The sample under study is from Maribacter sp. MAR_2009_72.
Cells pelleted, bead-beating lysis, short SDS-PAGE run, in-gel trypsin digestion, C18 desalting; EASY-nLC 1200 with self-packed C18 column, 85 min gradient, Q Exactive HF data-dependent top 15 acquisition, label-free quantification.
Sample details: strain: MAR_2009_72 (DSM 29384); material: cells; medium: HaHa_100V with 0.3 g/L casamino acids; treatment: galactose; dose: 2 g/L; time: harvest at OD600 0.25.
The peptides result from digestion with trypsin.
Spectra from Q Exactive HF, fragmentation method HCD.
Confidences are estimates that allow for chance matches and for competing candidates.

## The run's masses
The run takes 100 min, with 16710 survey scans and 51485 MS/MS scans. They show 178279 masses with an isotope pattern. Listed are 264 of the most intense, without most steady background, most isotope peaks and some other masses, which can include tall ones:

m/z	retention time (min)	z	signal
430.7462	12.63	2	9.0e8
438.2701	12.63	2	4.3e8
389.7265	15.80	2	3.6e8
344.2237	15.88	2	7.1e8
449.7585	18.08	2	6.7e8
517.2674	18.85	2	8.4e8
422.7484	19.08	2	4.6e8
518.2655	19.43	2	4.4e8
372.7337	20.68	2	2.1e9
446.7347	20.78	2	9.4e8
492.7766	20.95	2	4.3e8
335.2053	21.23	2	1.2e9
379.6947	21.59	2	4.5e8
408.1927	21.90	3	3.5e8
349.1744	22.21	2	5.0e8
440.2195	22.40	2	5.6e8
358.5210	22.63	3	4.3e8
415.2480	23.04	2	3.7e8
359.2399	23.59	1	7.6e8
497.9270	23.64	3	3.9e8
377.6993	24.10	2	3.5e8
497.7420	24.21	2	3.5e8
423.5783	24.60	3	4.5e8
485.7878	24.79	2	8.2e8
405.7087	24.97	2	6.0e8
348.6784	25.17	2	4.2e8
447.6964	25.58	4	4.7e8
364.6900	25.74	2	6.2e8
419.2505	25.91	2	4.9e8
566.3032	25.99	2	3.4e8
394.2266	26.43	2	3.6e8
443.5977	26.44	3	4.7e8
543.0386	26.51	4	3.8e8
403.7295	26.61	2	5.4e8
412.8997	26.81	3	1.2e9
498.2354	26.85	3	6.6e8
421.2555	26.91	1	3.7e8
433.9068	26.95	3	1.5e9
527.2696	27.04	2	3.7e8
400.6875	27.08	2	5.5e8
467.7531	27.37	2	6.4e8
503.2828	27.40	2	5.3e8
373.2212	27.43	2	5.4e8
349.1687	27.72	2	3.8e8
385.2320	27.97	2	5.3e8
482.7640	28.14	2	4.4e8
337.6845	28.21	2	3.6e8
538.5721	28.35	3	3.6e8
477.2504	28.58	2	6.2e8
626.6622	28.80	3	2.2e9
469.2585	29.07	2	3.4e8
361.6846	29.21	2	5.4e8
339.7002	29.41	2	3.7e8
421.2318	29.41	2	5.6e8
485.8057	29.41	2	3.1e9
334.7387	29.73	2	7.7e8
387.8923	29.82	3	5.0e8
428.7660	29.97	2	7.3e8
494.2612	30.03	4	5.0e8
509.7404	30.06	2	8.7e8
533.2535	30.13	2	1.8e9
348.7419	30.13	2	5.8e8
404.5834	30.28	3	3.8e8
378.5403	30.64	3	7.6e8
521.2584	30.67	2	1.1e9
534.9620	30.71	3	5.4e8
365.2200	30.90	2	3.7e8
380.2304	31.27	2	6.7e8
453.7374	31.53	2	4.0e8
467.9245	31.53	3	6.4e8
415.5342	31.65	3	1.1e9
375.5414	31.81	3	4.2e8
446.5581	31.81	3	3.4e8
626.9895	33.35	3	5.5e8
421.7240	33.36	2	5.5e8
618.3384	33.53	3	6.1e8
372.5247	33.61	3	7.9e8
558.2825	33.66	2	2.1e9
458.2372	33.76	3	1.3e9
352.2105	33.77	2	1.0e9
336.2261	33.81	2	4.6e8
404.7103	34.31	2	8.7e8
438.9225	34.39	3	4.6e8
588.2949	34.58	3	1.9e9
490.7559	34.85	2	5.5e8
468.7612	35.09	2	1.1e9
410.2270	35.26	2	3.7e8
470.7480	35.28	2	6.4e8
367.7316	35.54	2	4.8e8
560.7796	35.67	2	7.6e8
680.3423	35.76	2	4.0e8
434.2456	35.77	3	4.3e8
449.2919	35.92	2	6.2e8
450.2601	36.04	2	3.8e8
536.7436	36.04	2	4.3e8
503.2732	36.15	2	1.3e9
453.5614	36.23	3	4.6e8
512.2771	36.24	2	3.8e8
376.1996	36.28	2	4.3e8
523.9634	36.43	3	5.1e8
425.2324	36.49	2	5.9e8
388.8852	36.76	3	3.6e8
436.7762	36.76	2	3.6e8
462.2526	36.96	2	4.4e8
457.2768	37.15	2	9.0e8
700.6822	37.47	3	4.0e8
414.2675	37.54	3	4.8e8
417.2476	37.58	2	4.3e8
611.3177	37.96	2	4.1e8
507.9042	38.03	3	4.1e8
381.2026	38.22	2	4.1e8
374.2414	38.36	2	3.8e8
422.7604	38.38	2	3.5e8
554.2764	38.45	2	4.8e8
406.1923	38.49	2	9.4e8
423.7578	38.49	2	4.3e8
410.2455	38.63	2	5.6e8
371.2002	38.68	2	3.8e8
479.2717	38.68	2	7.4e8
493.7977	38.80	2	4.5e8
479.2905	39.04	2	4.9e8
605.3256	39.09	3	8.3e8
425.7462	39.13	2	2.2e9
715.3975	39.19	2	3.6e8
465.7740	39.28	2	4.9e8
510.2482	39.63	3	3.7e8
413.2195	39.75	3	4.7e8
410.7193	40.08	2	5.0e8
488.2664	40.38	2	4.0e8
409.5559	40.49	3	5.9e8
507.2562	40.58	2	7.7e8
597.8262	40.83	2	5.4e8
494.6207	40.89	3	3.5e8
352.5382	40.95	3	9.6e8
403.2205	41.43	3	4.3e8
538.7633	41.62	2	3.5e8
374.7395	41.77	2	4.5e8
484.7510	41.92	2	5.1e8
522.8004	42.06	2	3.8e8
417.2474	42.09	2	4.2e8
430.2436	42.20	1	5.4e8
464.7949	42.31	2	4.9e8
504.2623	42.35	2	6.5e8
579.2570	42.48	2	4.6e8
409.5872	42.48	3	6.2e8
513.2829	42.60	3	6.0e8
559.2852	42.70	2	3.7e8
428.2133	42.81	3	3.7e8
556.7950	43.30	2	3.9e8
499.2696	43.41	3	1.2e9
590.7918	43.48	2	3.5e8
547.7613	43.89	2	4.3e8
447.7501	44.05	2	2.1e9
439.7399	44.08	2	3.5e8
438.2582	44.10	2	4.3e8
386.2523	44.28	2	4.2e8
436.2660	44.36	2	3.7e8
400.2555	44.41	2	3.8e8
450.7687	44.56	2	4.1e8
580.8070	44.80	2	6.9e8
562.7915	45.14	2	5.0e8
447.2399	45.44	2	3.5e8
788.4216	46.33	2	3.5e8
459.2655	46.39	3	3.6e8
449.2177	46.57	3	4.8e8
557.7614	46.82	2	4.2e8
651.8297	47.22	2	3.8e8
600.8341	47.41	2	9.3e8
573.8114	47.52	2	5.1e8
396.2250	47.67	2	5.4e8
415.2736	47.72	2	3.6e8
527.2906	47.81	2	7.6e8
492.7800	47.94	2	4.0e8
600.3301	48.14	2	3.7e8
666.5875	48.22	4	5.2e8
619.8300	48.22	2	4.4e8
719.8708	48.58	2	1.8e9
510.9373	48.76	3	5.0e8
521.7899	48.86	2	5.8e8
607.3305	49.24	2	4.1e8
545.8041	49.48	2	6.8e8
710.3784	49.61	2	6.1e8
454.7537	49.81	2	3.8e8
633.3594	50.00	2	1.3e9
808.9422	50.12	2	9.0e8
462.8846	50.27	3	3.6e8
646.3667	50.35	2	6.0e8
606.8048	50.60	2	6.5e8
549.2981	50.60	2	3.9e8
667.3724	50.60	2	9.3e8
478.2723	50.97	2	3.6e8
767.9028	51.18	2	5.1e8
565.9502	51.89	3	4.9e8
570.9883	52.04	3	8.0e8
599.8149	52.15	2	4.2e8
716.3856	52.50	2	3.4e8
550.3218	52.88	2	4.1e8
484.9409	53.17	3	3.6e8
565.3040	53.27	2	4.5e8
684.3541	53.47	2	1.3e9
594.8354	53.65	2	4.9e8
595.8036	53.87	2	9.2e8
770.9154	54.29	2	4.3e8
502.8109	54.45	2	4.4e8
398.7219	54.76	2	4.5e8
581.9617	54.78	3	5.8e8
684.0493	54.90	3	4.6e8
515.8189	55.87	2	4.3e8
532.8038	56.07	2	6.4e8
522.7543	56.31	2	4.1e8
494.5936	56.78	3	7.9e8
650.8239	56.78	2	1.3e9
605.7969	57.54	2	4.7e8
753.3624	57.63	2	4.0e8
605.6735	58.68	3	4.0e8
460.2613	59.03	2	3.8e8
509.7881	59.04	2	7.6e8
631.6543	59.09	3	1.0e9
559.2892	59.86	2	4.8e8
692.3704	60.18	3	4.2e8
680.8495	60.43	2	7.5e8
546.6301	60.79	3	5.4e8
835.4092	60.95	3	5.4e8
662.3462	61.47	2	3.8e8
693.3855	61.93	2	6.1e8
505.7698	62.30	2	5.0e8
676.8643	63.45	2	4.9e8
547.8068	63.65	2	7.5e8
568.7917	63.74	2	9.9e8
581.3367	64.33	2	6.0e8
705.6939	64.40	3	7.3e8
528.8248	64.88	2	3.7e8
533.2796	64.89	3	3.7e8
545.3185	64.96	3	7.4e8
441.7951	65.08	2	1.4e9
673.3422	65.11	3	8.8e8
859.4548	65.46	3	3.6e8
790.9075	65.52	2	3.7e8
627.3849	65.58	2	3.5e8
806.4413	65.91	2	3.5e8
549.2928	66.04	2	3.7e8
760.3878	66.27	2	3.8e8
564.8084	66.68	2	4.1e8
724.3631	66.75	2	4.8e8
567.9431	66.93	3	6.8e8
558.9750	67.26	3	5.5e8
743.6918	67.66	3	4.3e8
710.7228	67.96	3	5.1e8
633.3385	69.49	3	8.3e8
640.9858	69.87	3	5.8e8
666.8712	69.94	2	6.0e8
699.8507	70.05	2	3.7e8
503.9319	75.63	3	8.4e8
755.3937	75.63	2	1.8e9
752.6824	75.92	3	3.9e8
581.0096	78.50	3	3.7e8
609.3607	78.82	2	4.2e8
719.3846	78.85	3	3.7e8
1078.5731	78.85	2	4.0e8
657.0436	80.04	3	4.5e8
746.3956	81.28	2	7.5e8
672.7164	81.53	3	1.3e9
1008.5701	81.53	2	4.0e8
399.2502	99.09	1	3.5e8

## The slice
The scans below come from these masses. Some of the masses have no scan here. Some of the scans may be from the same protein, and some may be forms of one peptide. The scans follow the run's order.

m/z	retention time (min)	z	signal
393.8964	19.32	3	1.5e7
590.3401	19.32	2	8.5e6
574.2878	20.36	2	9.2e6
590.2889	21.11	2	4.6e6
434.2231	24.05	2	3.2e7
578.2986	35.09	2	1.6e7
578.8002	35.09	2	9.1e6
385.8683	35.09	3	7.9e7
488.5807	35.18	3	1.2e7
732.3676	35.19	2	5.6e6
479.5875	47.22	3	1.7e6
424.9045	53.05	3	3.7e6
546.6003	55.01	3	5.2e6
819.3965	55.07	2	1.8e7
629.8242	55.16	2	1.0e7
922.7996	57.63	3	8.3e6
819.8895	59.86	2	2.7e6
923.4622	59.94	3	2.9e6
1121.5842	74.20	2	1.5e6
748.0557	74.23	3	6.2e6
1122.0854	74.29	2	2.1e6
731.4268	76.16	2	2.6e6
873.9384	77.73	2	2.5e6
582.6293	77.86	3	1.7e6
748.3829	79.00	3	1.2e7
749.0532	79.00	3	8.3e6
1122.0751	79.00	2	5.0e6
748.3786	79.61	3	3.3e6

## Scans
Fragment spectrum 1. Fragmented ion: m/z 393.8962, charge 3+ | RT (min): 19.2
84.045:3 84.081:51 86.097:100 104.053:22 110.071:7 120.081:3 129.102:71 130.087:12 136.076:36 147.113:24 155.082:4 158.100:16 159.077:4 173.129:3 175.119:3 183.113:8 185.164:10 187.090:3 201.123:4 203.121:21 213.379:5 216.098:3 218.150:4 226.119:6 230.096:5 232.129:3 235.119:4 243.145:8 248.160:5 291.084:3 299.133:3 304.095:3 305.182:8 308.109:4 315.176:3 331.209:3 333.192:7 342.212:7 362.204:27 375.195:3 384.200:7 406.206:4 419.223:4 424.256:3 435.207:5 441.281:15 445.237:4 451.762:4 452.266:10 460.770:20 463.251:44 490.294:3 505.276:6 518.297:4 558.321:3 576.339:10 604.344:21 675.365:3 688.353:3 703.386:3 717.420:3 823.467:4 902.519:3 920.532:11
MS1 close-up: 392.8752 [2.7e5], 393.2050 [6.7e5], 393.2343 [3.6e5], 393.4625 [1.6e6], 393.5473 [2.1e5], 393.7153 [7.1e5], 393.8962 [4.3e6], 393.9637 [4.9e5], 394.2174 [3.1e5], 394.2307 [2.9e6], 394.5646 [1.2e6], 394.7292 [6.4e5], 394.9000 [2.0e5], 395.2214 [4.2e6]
Ions assigned:
84.081  imm K-NH3
86.097  imm L/I
129.102  y1-H2O
130.087  y1-NH3
136.076  imm Y
147.113  y1
159.077  int(TG)
216.098  int(TGG)
226.119  b2-NH3
232.129  y5(2+)
243.145  b2
248.160  y2
305.182  y3
342.212  b3
362.204  y4
424.256  b4-NH3
441.281  b4
445.237  y5-H2O
463.251  y5
558.321  y6-H2O
576.339  y6
604.344  b5
Hits:
#1 NKVVYITGGTK (0.99)

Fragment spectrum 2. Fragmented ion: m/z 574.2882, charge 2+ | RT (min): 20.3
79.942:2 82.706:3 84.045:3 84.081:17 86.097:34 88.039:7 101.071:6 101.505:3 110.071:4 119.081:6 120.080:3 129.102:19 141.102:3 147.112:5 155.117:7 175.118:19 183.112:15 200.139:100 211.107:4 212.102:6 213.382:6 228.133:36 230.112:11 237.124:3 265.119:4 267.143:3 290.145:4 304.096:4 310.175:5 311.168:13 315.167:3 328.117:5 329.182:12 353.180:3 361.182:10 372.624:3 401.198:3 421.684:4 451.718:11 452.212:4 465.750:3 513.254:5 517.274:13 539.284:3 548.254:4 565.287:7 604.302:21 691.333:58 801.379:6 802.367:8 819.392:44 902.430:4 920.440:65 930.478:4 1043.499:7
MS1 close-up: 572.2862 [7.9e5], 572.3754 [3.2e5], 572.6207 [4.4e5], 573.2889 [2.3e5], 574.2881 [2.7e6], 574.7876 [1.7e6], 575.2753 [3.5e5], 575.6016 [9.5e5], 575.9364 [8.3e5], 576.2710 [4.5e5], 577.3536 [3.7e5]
Ions assigned:
84.045  imm Q-NH3
86.097  imm L/I
88.039  imm D
101.071  imm Q
175.118  y1
200.139  a2
211.107  b2-NH3
212.102  int(TQ-H2O)
228.133  b2
230.112  int(TQ)
290.145  y2
311.168  b3-H2O
315.167  int(SGVA)
329.182  b3
361.182  y3
401.198  y8-H2O(2+)
451.718  y9-H2O(2+)
452.212  y9-NH3(2+)
517.274  y5
565.287  p-H2O(2+)
604.302  y6
691.333  y7
801.379  y8-H2O
802.367  y8-NH3
819.392  y8
902.430  y9-H2O
920.440  y9
Hits:
#1 NLTQSSGVADR (0.99)

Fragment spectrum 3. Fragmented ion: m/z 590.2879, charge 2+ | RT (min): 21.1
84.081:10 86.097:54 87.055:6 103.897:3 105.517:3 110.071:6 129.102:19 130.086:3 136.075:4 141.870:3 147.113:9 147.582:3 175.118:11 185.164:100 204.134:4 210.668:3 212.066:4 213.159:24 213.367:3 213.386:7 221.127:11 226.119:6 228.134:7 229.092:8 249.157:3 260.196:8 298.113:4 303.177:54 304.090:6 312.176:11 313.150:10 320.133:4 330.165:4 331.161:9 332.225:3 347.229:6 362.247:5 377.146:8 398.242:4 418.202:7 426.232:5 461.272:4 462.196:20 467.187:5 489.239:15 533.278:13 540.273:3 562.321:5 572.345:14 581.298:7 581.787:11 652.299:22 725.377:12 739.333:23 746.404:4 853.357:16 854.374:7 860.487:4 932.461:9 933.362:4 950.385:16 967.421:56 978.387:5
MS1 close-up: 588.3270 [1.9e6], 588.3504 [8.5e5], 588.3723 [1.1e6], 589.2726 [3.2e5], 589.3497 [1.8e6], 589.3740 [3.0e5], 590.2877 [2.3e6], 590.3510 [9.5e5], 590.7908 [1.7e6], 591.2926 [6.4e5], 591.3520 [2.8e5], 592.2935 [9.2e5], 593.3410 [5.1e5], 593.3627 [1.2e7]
Ions assigned:
86.097  imm L/I
87.055  imm N
136.075  imm Y
175.118  y1
185.164  a2
213.159  b2
228.134  int(IN)
229.092  int(NN)
303.177  y2
418.202  y3
489.239  y4
652.299  y5
739.333  y6
950.385  y8-NH3
967.421  y8
Hits:
#1 VINNSYADQR (0.90)

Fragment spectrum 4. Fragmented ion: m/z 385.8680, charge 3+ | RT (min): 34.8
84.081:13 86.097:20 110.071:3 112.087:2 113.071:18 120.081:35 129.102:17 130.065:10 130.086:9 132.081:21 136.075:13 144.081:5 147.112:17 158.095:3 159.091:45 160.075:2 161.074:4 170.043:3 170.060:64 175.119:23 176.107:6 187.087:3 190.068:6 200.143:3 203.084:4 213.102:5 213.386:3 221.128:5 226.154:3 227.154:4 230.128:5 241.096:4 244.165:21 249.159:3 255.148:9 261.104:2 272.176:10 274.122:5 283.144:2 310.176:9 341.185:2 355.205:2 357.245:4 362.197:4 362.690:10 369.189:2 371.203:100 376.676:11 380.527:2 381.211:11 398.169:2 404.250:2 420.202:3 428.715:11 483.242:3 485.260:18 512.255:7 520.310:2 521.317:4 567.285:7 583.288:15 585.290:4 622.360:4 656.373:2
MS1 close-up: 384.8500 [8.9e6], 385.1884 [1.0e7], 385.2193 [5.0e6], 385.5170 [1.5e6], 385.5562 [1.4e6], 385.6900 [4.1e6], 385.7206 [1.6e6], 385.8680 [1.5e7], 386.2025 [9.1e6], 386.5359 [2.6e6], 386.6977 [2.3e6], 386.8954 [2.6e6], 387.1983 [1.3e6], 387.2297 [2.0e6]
Ions assigned:
86.097  imm L/I
112.087  imm R-NH3
158.095  y1-NH3
159.091  imm W
175.119  y1
272.176  a2
355.205  int(PTR)
362.197  y6-H2O(2+)
362.690  y6-NH3(2+)
369.189  y3-H2O
371.203  y6(2+)
420.202  y7-NH3(2+)
428.715  y7(2+)
485.260  y8(2+)
512.255  b4
567.285  int(PTRPD)
Hits:
#1 WIDPTRPDR (0.99)

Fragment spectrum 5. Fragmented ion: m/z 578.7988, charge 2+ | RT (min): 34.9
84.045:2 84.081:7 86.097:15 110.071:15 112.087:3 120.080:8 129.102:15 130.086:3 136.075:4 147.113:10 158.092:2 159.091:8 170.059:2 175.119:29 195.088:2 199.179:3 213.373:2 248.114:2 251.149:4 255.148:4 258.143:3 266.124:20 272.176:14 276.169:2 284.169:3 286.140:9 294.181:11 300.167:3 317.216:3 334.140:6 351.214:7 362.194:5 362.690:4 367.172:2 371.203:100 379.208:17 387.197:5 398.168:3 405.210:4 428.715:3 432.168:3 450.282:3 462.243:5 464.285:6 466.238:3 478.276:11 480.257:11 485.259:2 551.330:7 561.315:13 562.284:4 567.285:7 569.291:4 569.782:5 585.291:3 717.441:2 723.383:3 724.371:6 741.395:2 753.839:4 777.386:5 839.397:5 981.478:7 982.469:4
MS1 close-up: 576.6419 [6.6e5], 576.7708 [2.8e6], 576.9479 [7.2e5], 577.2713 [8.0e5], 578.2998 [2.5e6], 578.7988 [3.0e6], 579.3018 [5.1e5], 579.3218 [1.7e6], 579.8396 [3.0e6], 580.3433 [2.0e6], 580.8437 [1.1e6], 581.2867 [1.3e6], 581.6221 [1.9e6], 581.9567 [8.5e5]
Ions assigned:
86.097  imm L/I
112.087  imm R-NH3
158.092  y1-NH3
159.091  imm W
175.119  y1
272.176  a2
300.167  b2
362.194  y6-H2O(2+)
362.690  y6-NH3(2+)
371.203  y6(2+)
387.197  y3
428.715  y7(2+)
485.259  y8(2+)
567.285  int(PTRPD)
569.291  p-H2O(2+)
569.782  p-NH3(2+)
723.383  y6-H2O
724.371  y6-NH3
741.395  y6
839.397  y7-NH3
981.478  b8
Hits:
#1 WIDPTRPDR with an M+1 precursor (0.99)

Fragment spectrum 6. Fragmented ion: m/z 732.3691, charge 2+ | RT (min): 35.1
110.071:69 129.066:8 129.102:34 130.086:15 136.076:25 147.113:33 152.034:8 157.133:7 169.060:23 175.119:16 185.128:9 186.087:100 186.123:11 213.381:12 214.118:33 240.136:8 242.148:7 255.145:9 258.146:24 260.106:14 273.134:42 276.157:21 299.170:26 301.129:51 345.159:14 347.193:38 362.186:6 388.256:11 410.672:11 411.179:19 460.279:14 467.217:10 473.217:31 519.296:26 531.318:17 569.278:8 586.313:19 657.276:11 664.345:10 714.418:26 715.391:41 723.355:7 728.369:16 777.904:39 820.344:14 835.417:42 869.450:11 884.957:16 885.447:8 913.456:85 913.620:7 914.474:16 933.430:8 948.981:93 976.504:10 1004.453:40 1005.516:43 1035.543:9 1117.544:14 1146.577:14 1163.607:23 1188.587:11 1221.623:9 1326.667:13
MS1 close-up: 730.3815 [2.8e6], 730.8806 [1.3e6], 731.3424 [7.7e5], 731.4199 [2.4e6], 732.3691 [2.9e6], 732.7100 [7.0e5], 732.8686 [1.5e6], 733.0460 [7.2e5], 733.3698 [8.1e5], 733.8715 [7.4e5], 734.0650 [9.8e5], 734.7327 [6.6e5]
Ions assigned:
110.071  imm H
129.102  y1-H2O
130.086  y1-NH3
136.076  imm Y
147.113  y1
258.146  y2-H2O
273.134  a2
276.157  y2
301.129  b2
347.193  y3
410.672  b6(2+)
411.179  b3-H2O
460.279  y4
467.217  b7(2+)
531.318  y5
657.276  b5
723.355  p-H2O(2+)
820.344  b6
933.430  b7
1004.453  b8
1035.543  y9
1117.544  b9
1146.577  y10-NH3
1163.607  y10
1188.587  b10
1326.667  y11
Hits:
#1 HYQNNYLAIAEK (0.99)

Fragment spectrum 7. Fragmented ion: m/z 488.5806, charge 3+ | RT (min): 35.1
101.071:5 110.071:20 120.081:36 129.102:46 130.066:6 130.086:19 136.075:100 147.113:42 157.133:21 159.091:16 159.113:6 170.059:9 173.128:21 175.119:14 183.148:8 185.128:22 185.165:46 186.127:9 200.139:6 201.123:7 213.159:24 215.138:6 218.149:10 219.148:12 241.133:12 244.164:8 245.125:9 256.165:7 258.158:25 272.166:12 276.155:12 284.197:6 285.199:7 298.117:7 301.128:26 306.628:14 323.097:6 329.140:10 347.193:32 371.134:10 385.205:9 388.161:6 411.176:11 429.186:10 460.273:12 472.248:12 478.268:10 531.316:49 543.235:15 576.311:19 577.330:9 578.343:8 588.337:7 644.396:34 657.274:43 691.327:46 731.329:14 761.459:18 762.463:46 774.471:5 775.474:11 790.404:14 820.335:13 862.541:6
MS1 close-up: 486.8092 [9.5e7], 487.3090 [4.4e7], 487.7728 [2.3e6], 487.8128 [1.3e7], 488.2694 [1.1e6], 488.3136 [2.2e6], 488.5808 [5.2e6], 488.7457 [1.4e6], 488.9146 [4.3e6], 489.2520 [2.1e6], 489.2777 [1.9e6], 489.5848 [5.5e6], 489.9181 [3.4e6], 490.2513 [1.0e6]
The same neutral mass as scan 6, in a different charge state and at about the same time. Shared peaks include scan 6's b2, b5, b6, y1, y2, y3, y4 and y5.
Ions assigned:
101.071  imm Q
110.071  imm H
129.102  y1-H2O
130.066  y2-NH3(2+)
130.086  y1-NH3
136.075  imm Y
147.113  y1
256.165  int(AIA)
276.155  y2
301.128  b2
329.140  b5(2+)
347.193  y3
385.205  int(AIAE)
411.176  b3-H2O
429.186  b3
460.273  y4
531.316  y5
543.235  b4
644.396  y6
657.274  b5
820.335  b6
Hits:
#1 HYQNNYLAIAEK (0.99)

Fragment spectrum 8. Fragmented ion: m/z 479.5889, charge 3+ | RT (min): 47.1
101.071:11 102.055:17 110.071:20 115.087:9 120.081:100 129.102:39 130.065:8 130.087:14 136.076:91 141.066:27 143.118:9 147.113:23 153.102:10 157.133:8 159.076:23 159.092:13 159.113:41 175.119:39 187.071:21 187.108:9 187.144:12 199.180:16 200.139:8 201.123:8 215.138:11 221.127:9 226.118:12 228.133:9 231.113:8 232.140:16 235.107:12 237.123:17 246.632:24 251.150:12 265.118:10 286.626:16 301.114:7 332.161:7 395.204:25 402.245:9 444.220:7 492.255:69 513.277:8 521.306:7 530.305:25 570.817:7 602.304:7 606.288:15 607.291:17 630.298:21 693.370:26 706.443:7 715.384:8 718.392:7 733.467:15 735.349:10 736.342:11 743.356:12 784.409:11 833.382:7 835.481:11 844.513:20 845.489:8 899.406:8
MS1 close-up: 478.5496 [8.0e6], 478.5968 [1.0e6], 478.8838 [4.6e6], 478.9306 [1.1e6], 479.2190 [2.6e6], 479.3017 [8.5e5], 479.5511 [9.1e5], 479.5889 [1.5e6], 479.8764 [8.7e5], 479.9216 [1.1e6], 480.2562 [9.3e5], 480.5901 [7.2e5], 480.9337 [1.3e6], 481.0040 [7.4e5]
Ions assigned:
101.071  imm Q
136.076  imm Y
159.092  imm W
175.119  y1
402.245  y3
444.220  b4
513.277  y4-NH3
530.305  y4
602.304  a5
630.298  b5
693.370  y5
Hits:
#1 DRTAWLYQNIR with an M+1 precursor (0.99)

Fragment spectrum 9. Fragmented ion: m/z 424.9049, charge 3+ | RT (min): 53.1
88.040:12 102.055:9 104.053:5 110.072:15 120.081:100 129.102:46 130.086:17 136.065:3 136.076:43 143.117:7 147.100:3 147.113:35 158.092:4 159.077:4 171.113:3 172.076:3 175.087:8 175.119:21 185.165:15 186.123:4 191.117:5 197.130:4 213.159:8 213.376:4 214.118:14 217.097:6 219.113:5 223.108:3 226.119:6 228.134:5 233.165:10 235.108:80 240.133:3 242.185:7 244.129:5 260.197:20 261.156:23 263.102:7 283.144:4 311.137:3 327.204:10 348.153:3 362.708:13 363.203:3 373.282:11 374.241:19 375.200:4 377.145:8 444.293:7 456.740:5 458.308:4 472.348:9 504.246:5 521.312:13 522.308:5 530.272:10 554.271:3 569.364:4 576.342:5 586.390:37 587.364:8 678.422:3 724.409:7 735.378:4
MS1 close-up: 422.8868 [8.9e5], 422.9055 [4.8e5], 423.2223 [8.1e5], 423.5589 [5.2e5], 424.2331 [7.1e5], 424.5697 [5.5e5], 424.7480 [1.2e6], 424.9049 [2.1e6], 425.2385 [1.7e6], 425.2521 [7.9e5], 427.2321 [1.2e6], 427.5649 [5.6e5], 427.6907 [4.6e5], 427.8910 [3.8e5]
Ions assigned:
102.055  imm E
120.081  imm F
129.102  y1-H2O
130.086  y1-NH3
136.076  imm Y
147.113  y1
242.185  b2
244.129  y2-NH3
261.156  y2
374.241  y3
521.312  y4
735.378  b6-NH3
Hits:
#1 LKAFEYFLNK (0.85)
#2 something else (0.15)

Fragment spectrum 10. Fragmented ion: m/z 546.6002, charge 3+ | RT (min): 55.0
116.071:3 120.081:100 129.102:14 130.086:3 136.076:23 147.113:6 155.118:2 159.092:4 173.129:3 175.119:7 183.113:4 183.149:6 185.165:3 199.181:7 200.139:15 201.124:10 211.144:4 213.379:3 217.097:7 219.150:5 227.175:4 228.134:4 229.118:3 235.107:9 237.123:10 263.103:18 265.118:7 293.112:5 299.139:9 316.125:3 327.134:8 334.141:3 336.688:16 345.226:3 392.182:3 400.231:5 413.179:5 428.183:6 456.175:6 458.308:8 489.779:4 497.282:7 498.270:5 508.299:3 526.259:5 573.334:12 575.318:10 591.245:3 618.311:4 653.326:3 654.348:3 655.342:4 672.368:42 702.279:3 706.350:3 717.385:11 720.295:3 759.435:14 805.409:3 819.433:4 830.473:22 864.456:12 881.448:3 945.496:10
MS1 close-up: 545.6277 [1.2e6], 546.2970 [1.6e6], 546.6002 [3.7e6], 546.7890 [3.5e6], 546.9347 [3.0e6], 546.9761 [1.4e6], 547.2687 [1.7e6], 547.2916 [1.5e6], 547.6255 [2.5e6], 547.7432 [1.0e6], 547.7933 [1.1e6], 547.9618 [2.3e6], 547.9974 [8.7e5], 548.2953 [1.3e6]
Ions assigned:
120.081  imm F
129.102  y1-H2O
130.086  y1-NH3
136.076  imm Y
147.113  y1
200.139  int(NL-CO)
201.124  int(EV-CO)
228.134  int(NL)
229.118  int(EV)
237.123  a2
265.118  b2
293.112  int(YE)
299.139  int(YY-CO)
316.125  int(SNN)
327.134  int(YY)
336.688  y6(2+)
392.182  int(YEV)
413.179  int(PSNN)
428.183  b3
456.175  int(YYE)
526.259  int(PSNNL)
575.318  y5
591.245  b4
655.342  y6-NH3
672.368  y6
702.279  b5-H2O
720.295  b5
819.433  y7
Hits:
#1 TYYYEVFPSNNLK (0.99)

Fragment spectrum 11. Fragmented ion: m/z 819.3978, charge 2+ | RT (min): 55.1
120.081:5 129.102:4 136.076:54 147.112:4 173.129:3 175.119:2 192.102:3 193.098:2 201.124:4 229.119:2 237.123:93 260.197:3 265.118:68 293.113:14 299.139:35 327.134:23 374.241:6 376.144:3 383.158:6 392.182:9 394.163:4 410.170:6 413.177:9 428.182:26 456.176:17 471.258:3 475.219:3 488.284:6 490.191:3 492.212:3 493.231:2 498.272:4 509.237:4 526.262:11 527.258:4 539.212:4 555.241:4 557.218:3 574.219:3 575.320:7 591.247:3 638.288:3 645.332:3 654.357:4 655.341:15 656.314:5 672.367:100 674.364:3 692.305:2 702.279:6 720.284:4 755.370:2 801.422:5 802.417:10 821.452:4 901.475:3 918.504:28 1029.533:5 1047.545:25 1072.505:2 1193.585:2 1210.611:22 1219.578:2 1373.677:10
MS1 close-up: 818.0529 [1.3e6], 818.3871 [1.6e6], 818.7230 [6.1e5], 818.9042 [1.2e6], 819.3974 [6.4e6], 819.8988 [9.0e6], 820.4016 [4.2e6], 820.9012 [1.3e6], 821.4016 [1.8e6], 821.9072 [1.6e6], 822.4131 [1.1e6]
The same neutral mass as scan 10, in a different charge state and at about the same time. The peaks in common include that scan's b2, b3, b4, b5, y1, y5 and y6.
Ions assigned:
120.081  imm F
129.102  y1-H2O
136.076  imm Y
147.112  y1
201.124  int(EV-CO)
229.119  int(EV)
237.123  a2
260.197  y2
265.118  b2
293.113  int(YE)
299.139  int(YY-CO)
327.134  int(YY)
374.241  y3
392.182  int(YEV)
410.170  b3-H2O
413.177  int(PSNN)
428.182  b3
456.176  int(YYE)
471.258  y4-NH3
488.284  y4
526.262  int(PSNNL)
555.241  int(YYEV)
575.320  y5
591.247  b4
654.357  y6-H2O
655.341  y6-NH3
672.367  y6
702.279  b5-H2O
720.284  b5
801.422  y7-H2O
802.417  y7-NH3
901.475  y8-NH3
918.504  y8
1029.533  y9-H2O
1047.545  y9
1193.585  y10-NH3
1210.611  y10
1373.677  y11
Hits:
#1 TYYYEVFPSNNLK (0.99)

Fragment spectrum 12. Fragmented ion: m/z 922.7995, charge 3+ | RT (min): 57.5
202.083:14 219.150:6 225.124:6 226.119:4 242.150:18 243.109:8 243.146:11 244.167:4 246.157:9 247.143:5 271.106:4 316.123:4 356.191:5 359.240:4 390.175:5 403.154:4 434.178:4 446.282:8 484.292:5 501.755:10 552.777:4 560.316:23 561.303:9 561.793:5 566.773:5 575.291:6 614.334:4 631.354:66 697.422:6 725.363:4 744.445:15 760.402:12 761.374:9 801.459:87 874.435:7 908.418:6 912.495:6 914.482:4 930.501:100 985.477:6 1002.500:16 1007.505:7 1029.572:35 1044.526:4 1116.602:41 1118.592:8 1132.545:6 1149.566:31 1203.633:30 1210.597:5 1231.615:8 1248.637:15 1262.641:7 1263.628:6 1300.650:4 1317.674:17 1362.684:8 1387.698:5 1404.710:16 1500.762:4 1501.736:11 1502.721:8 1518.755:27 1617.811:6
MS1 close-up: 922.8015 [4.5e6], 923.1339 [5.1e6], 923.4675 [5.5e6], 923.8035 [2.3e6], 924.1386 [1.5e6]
Ions assigned:
202.083  int(NS)
219.150  int(FV-CO)
225.124  b2-NH3
242.150  b2
243.109  int(QN)
243.146  int(NK)
246.157  y2
247.143  int(FV)
316.123  int(NSN)
356.191  b3
359.240  y3
390.175  int(NQF)
484.292  b4
501.755  b8(2+)
560.316  y5
566.773  b9-NH3(2+)
575.291  b9(2+)
614.334  b5-NH3
631.354  b5
725.363  b12(2+)
744.445  y7
760.402  b6
801.459  y8
874.435  b7
912.495  y9-H2O
930.501  y9
985.477  b8-NH3
1002.500  b8
1029.572  y10
1116.602  y11
1132.545  b9-NH3
1149.566  b9
1203.633  y12
1231.615  b10-NH3
1248.637  b10
1300.650  y13-NH3
1317.674  y13
1362.684  b11
1387.698  y14-NH3
1404.710  y14
1501.736  y15-NH3
1518.755  y15
1617.811  y16
Hits:
#1 IQNKFENQFVNSNSSVEGIANSLAR (0.90)
#2 LQNKFENQFVNSNSSVEGIANSLAR (0.05)
Mass alone cannot separate the I and L versions.

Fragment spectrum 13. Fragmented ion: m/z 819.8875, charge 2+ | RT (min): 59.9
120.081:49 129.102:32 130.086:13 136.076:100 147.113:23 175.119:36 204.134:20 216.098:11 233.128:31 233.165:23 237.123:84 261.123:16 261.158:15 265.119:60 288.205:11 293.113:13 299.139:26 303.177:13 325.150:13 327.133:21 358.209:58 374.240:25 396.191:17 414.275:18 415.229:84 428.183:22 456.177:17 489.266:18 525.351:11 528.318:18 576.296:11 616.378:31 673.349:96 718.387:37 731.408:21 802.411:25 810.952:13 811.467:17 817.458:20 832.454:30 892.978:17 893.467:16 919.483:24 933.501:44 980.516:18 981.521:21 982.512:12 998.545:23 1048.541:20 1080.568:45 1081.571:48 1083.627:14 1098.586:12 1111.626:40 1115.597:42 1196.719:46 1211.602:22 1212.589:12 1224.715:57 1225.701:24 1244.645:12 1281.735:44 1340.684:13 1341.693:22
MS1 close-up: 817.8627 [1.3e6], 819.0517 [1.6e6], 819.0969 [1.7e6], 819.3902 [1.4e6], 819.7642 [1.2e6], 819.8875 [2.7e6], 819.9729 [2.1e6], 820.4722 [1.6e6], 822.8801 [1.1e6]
Relative to scan 11, the neutral mass is about 0.98 Da heavier. Recurring here: that scan's b2, b3, y1 and y3. Shifted by that mass: that scan's y4 to 489.266, y5 to 576.296, y6 to 673.349, y8 to 919.483, y9 to 1048.541.
Ions assigned:
120.081  imm F
129.102  y1-H2O
130.086  y1-NH3
136.076  imm Y
147.113  y1
237.123  a2
265.119  b2
374.240  y3
428.183  b3
456.177  int(YYE)
489.266  y4
576.296  y5
673.349  y6
802.411  y7-H2O
919.483  y8
1048.541  y9
1211.602  y10
Hits:
#1 TYYYEVFPSN[Deamidated]NLK (0.95)

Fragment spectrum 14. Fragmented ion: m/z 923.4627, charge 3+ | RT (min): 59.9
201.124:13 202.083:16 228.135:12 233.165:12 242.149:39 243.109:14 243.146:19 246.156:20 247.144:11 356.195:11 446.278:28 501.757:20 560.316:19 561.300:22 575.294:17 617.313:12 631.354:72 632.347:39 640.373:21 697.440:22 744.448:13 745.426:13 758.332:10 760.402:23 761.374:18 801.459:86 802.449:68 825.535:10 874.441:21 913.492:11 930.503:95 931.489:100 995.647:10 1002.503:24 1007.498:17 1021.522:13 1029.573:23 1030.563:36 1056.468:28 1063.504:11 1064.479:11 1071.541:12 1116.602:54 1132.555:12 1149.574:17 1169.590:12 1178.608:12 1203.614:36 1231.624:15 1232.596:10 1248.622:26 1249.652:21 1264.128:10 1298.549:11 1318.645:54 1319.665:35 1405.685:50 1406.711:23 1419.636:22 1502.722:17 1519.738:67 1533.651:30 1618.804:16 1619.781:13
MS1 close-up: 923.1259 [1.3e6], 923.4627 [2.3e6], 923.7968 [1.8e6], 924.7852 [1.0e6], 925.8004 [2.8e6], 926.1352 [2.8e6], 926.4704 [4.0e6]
Ions assigned:
201.124  int(SL)
202.083  int(NS)
242.149  b2
243.109  int(QN)
243.146  int(NK)
246.156  y2
247.144  int(FV)
356.195  b3
446.278  y4
501.757  b8(2+)
560.316  y5
575.294  b9(2+)
631.354  b5
744.448  y7
760.402  b6
801.459  y8
874.441  b7
930.503  y9
1002.503  b8
1029.573  y10
1116.602  y11
1132.555  b9-NH3
1149.574  b9
1203.614  y12
1231.624  b10-NH3
1248.622  b10
1318.645  y13
1405.685  y14
1502.722  y15-NH3
1519.738  y15
1618.804  y16
Hits:
#1 LQNKFENQFVNSN[Deamidated]SSVEGIANSLAR with an M+1 precursor (0.80)
#2 LQNKFENQFVN[Deamidated]SNSSVEGIANSLAR with an M+1 precursor (0.10)
#3 something else (0.10)

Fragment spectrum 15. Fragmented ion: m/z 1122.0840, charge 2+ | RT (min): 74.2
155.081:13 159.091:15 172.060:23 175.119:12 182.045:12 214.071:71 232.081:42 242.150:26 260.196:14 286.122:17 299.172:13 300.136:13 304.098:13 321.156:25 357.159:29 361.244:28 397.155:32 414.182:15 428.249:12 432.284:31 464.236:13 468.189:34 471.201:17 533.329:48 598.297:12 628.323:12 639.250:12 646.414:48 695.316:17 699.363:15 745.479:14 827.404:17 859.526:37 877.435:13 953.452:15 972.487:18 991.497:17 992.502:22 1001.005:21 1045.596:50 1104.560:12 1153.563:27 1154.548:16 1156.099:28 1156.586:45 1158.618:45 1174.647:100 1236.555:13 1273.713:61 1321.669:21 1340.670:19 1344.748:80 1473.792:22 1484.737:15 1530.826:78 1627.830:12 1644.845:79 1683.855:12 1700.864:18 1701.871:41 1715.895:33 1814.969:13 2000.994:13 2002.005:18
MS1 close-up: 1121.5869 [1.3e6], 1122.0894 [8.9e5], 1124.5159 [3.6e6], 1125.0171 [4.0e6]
Ions assigned:
155.081  int(GP)
159.091  imm W
242.150  b2
260.196  y2
286.122  int(GPM)
299.172  b3
300.136  int(PMA)
357.159  int(GPMA)
361.244  y3
414.182  int(QGPM)
428.249  int(NVLT)
432.284  y4
471.201  int(PMANG)
533.329  y5
598.297  b6
646.414  y6
695.316  b7-NH3
745.479  y7
859.526  y8
972.487  y18(2+)
992.502  y19-NH3(2+)
1001.005  y19(2+)
1045.596  y9
1174.647  y10
1273.713  y11
1344.748  y12
1473.792  y13
1530.826  y14
1627.830  y15-NH3
1644.845  y15
1715.895  y16
2000.994  y19
2002.005  y19 isotope
Hits:
#1 LQGPMANGEAVEWNVLTATLK with an M+1 precursor (0.99)

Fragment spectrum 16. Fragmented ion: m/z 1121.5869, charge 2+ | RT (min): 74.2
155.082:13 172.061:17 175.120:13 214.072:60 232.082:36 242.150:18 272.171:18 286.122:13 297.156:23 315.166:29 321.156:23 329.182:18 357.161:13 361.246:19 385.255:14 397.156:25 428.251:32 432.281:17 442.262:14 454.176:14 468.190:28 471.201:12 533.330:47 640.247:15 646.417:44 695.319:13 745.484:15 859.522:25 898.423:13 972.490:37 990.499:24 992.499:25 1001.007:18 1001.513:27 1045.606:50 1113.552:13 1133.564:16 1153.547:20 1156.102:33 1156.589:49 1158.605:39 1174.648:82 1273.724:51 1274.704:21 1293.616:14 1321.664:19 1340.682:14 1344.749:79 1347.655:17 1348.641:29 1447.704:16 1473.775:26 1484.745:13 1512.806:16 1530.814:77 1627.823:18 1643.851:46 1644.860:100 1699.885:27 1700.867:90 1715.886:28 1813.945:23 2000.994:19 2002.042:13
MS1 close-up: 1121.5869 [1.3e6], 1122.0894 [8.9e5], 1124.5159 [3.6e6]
Ions assigned:
155.082  int(GP)
242.150  b2
286.122  int(GPM)
357.161  int(GPMA)
361.246  y3
428.251  int(NVLT)
432.281  y4
471.201  int(PMANG)
533.330  y5
646.417  y6
695.319  b7-NH3
745.484  y7
859.522  y8
898.423  b9
972.490  y18(2+)
992.499  y19-NH3(2+)
1001.007  y19(2+)
1001.513  y19(2+) isotope
1045.606  y9
1174.648  y10
1273.724  y11
1344.749  y12
1473.775  y13
1512.806  y14-H2O
1530.814  y14
1627.823  y15-NH3
1644.860  y15
1715.886  y16
2000.994  y19
Hits:
#1 LQGPMANGEAVEWNVLTATLK (0.90)

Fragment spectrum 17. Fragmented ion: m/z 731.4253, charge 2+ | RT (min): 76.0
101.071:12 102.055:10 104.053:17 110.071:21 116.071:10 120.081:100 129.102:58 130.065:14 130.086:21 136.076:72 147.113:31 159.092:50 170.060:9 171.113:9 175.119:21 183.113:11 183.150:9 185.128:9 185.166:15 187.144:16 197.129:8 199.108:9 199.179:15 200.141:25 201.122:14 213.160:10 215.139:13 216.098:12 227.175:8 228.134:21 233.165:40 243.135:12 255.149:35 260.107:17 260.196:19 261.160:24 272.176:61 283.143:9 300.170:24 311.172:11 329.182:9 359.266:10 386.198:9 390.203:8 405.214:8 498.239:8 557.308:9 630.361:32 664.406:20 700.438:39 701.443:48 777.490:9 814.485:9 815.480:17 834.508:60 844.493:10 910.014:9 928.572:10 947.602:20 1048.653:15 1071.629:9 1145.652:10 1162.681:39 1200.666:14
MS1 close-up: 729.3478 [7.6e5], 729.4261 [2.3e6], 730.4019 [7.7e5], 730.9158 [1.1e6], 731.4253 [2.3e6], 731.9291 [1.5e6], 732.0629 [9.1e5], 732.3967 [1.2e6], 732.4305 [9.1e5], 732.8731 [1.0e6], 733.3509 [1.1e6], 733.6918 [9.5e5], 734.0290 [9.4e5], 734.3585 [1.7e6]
Ions assigned:
120.081  imm F
129.102  y1-H2O
130.086  y1-NH3
147.113  y1
159.092  imm W
260.196  y2
272.176  a2
300.170  b2
311.172  int(LNT-H2O)
329.182  int(LNT)
359.266  y3
405.214  int(SAFV)
498.239  b4-NH3
664.406  y6
777.490  y7
834.508  y8
947.602  y9
1048.653  y10
1145.652  y11-NH3
1162.681  y11
Hits:
#1 WLNTLGISAFVLK (0.99)

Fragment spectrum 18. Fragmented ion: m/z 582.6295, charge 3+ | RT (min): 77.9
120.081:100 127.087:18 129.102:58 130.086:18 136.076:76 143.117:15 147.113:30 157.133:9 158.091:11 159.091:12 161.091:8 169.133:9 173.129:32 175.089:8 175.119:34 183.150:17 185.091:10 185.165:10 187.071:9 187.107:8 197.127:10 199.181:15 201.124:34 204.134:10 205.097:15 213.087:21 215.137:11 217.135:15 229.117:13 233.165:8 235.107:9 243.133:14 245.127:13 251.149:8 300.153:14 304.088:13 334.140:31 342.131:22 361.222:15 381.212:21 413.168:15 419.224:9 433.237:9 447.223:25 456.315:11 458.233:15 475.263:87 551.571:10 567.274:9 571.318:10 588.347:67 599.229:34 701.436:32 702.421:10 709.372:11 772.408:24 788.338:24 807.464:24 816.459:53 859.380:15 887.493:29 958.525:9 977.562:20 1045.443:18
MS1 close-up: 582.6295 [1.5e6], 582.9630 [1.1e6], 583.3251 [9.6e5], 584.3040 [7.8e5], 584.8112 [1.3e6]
Ions assigned:
120.081  imm F
158.091  y1-NH3
175.119  y1
185.091  int(PD-CO)
187.071  int(GE)
187.107  int(SV)
201.124  int(DL-CO)
205.097  b2
213.087  int(PD)
215.137  int(EL-CO)
229.117  int(DL)
243.133  int(EL)
300.153  int(GEL)
334.140  b3
342.131  int(PDE)
361.222  y3
413.168  int(PDEA)
447.223  b4
458.233  y4-NH3
475.263  y4
571.318  y5-NH3
588.347  y5
599.229  int(PDEAAD)
701.436  y6
788.338  b7
816.459  y7
859.380  b8
887.493  y8
958.525  y9
1045.443  b10
Hits:
#1 FGELPDEAADLLNSVR (0.99)

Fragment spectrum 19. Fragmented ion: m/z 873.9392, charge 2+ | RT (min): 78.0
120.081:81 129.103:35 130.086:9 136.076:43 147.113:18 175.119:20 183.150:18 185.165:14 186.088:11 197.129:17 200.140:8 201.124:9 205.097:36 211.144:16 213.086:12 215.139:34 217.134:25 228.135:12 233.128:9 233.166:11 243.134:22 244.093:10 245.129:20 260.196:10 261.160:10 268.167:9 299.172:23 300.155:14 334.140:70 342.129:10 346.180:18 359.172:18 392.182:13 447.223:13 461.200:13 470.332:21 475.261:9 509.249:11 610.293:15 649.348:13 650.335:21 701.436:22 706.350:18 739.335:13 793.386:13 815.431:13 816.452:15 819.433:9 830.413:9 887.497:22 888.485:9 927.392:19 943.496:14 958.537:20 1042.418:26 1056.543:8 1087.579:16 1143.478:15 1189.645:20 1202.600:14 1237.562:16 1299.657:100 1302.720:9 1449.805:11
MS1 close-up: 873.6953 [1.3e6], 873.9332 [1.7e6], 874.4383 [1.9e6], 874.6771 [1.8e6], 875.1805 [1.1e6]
Ions assigned:
120.081  imm F
175.119  y1
205.097  b2
300.155  int(GEL)
334.140  b3
342.129  int(PDE)
447.223  b4
475.261  y4
650.335  y12(2+)
701.436  y6
816.452  y7
887.497  y8
958.537  y9
1087.579  y10
1202.600  y11
1299.657  y12
Hits:
#1 FGELPDEAADLLNSVR with an M+1 precursor (0.99)

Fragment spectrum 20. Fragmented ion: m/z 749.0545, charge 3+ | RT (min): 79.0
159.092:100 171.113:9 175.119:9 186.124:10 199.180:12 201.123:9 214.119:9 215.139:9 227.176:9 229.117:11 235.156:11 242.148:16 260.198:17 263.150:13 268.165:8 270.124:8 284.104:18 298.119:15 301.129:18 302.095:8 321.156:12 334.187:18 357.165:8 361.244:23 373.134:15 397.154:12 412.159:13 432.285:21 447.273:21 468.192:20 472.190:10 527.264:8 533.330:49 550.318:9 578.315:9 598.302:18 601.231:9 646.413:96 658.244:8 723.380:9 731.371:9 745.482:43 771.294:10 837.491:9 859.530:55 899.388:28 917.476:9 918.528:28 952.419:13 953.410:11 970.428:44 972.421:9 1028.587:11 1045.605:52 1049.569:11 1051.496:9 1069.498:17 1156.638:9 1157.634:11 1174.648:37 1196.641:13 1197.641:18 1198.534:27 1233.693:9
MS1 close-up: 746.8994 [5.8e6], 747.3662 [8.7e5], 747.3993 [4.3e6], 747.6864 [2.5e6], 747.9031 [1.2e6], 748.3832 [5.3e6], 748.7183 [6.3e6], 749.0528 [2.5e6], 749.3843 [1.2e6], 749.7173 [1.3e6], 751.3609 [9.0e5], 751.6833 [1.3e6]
Ions assigned:
159.092  imm W
171.113  int(AV)
186.124  int(NV-CO)
201.123  int(VE-CO)
214.119  int(NV)
215.139  int(LT)
229.117  int(VE)
242.148  b2
260.198  y2
301.129  int(WN)
302.095  int(N[Deamidated]GE)
361.244  y3
373.134  int(AN[Deamidated]GE)
432.285  y4
527.264  b5
533.330  y5
598.302  b6
601.231  int(PMAN[Deamidated]GE)
646.413  y6
745.482  y7
859.530  y8
899.388  b9
952.419  b10-H2O
953.410  b10-NH3
970.428  b10
1028.587  y9-NH3
1045.605  y9
1051.496  b11-H2O
1069.498  b11
1156.638  y10-H2O
1157.634  y10-H2O isotope
1174.648  y10
1198.534  b12
Hits:
#1 LQGPMAN[Deamidated]GEAVEWNVLTATLK with an M+2 precursor (0.90)

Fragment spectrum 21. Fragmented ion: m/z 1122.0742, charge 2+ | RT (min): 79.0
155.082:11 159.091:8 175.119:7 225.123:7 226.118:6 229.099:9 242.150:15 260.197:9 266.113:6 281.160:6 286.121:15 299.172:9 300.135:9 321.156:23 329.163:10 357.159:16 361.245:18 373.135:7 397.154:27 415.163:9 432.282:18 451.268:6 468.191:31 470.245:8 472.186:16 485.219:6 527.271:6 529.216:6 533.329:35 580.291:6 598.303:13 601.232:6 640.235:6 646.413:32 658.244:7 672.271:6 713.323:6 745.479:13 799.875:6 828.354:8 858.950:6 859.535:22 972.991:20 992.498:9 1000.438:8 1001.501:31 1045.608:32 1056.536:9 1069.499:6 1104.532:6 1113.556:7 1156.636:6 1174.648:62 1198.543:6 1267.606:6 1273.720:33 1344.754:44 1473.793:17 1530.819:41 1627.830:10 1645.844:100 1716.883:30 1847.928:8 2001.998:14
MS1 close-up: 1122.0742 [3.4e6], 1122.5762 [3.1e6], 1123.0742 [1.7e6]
Against scan 16, the neutral mass is about 0.97 Da heavier. The peaks in common include scan 16's y6, y7, y9, y10, y11, y12, y13 and y14. Moved by the same mass, divided by the ion's charge: scan 16's y15 to 1645.844, y16 to 1716.883, y18(2+) to 972.991, y19 to 2001.998, y19(2+) to 1001.501.
Ions assigned:
155.082  int(GP)
159.091  imm W
225.123  b2-NH3
229.099  int(PM)
242.150  b2
260.197  y2
281.160  b3-H2O
286.121  int(GPM)
299.172  b3
300.135  int(PMA)
357.159  int(GPMA)
361.245  y3
373.135  int(AN[Deamidated]GE)
415.163  int(PMAN[Deamidated])
432.282  y4
472.186  int(PMAN[Deamidated]G)
527.271  b5
533.329  y5
580.291  b6-H2O
598.303  b6
601.232  int(PMAN[Deamidated]GE)
646.413  y6
713.323  b7
745.479  y7
858.950  y16(2+)
972.991  y18(2+)
992.498  y19-H2O(2+)
1001.501  y19(2+)
1045.608  y9
1056.536  y20-H2O(2+)
1069.499  b11
1113.556  p-NH3(2+)
1156.636  y10-H2O
1174.648  y10
1198.543  b12
1273.720  y11
1344.754  y12
1473.793  y13
1530.819  y14
1627.830  y15-H2O
1645.844  y15
1716.883  y16
1847.928  y17
2001.998  y19
Hits:
#1 LQGPMAN[Deamidated]GEAVEWNVLTATLK (0.99)

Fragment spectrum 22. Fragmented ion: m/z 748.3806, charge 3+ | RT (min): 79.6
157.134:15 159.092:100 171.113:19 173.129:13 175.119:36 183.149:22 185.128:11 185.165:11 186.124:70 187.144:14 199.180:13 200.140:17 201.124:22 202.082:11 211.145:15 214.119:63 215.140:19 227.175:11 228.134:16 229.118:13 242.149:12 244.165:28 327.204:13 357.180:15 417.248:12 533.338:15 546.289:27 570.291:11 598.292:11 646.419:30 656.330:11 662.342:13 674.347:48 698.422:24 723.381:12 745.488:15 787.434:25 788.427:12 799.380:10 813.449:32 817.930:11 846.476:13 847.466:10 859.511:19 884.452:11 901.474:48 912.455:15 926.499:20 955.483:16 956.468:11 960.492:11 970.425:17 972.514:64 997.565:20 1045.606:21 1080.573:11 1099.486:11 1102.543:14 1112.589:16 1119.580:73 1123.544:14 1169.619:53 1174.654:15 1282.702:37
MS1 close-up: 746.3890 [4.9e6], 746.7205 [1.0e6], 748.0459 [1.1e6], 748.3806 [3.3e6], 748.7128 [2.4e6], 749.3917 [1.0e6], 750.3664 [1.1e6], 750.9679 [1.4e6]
Same neutral mass as scan 21, at another charge. Recurring here: that scan's b2, b6, y5, y6, y7, y9 and y10.
Ions assigned:
159.092  imm W
242.149  b2
533.338  y5
598.292  b6
646.419  y6
745.488  y7
859.511  y8
970.425  b10
1045.606  y9
1174.654  y10
Hits:
#1 LQGPMAN[Deamidated]GEAVEWNVLTATLK (0.80)
#2 something else (0.20)

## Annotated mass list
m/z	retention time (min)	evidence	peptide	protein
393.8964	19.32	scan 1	NKVVYITGGTK	-
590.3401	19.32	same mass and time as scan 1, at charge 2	NKVVYITGGTK	-
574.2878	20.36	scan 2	NLTQSSGVADR	-
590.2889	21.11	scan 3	VINNSYADQR	-
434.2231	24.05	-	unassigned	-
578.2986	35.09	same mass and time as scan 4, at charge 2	WIDPTRPDR	-
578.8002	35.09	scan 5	WIDPTRPDR with an M+1 precursor	-
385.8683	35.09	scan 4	WIDPTRPDR	-
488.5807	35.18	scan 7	HYQNNYLAIAEK	-
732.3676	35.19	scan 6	HYQNNYLAIAEK	-
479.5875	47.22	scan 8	DRTAWLYQNIR with an M+1 precursor	-
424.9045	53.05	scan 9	LKAFEYFLNK	-
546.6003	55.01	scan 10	TYYYEVFPSNNLK	Peptidase M16 (A0A223V596)
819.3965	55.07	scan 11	TYYYEVFPSNNLK	Peptidase M16 (A0A223V596)
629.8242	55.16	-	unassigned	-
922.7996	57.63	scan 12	IQNKFENQFVNSNSSVEGIANSLAR	Peptidase M16 (A0A223V596)
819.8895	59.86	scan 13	TYYYEVFPSN[Deamidated]NLK	Peptidase M16 (A0A223V596)
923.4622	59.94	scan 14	LQNKFENQFVNSN[Deamidated]SSVEGIANSLAR with an M+1 precursor (uncertain)	Peptidase M16 (A0A223V596)
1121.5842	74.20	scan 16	LQGPMANGEAVEWNVLTATLK	-
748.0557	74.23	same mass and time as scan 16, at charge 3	LQGPMANGEAVEWNVLTATLK	-
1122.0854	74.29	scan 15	LQGPMANGEAVEWNVLTATLK with an M+1 precursor	-
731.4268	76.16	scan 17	WLNTLGISAFVLK	-
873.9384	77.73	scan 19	FGELPDEAADLLNSVR with an M+1 precursor	-
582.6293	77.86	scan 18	FGELPDEAADLLNSVR	-
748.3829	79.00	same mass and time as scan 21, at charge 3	LQGPMAN[Deamidated]GEAVEWNVLTATLK	-
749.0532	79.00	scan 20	LQGPMAN[Deamidated]GEAVEWNVLTATLK with an M+2 precursor	-
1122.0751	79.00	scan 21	LQGPMAN[Deamidated]GEAVEWNVLTATLK	-
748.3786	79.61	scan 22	LQGPMAN[Deamidated]GEAVEWNVLTATLK (uncertain)	-

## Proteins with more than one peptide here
- Scans 10, 11, 12, 13 and 14: 3 peptides of Peptidase M16 (CJ263_09750, A0A223V596, Maribacter cobaltidurans). These scans cover residues 107-119 and 364-388 of its 440 residues.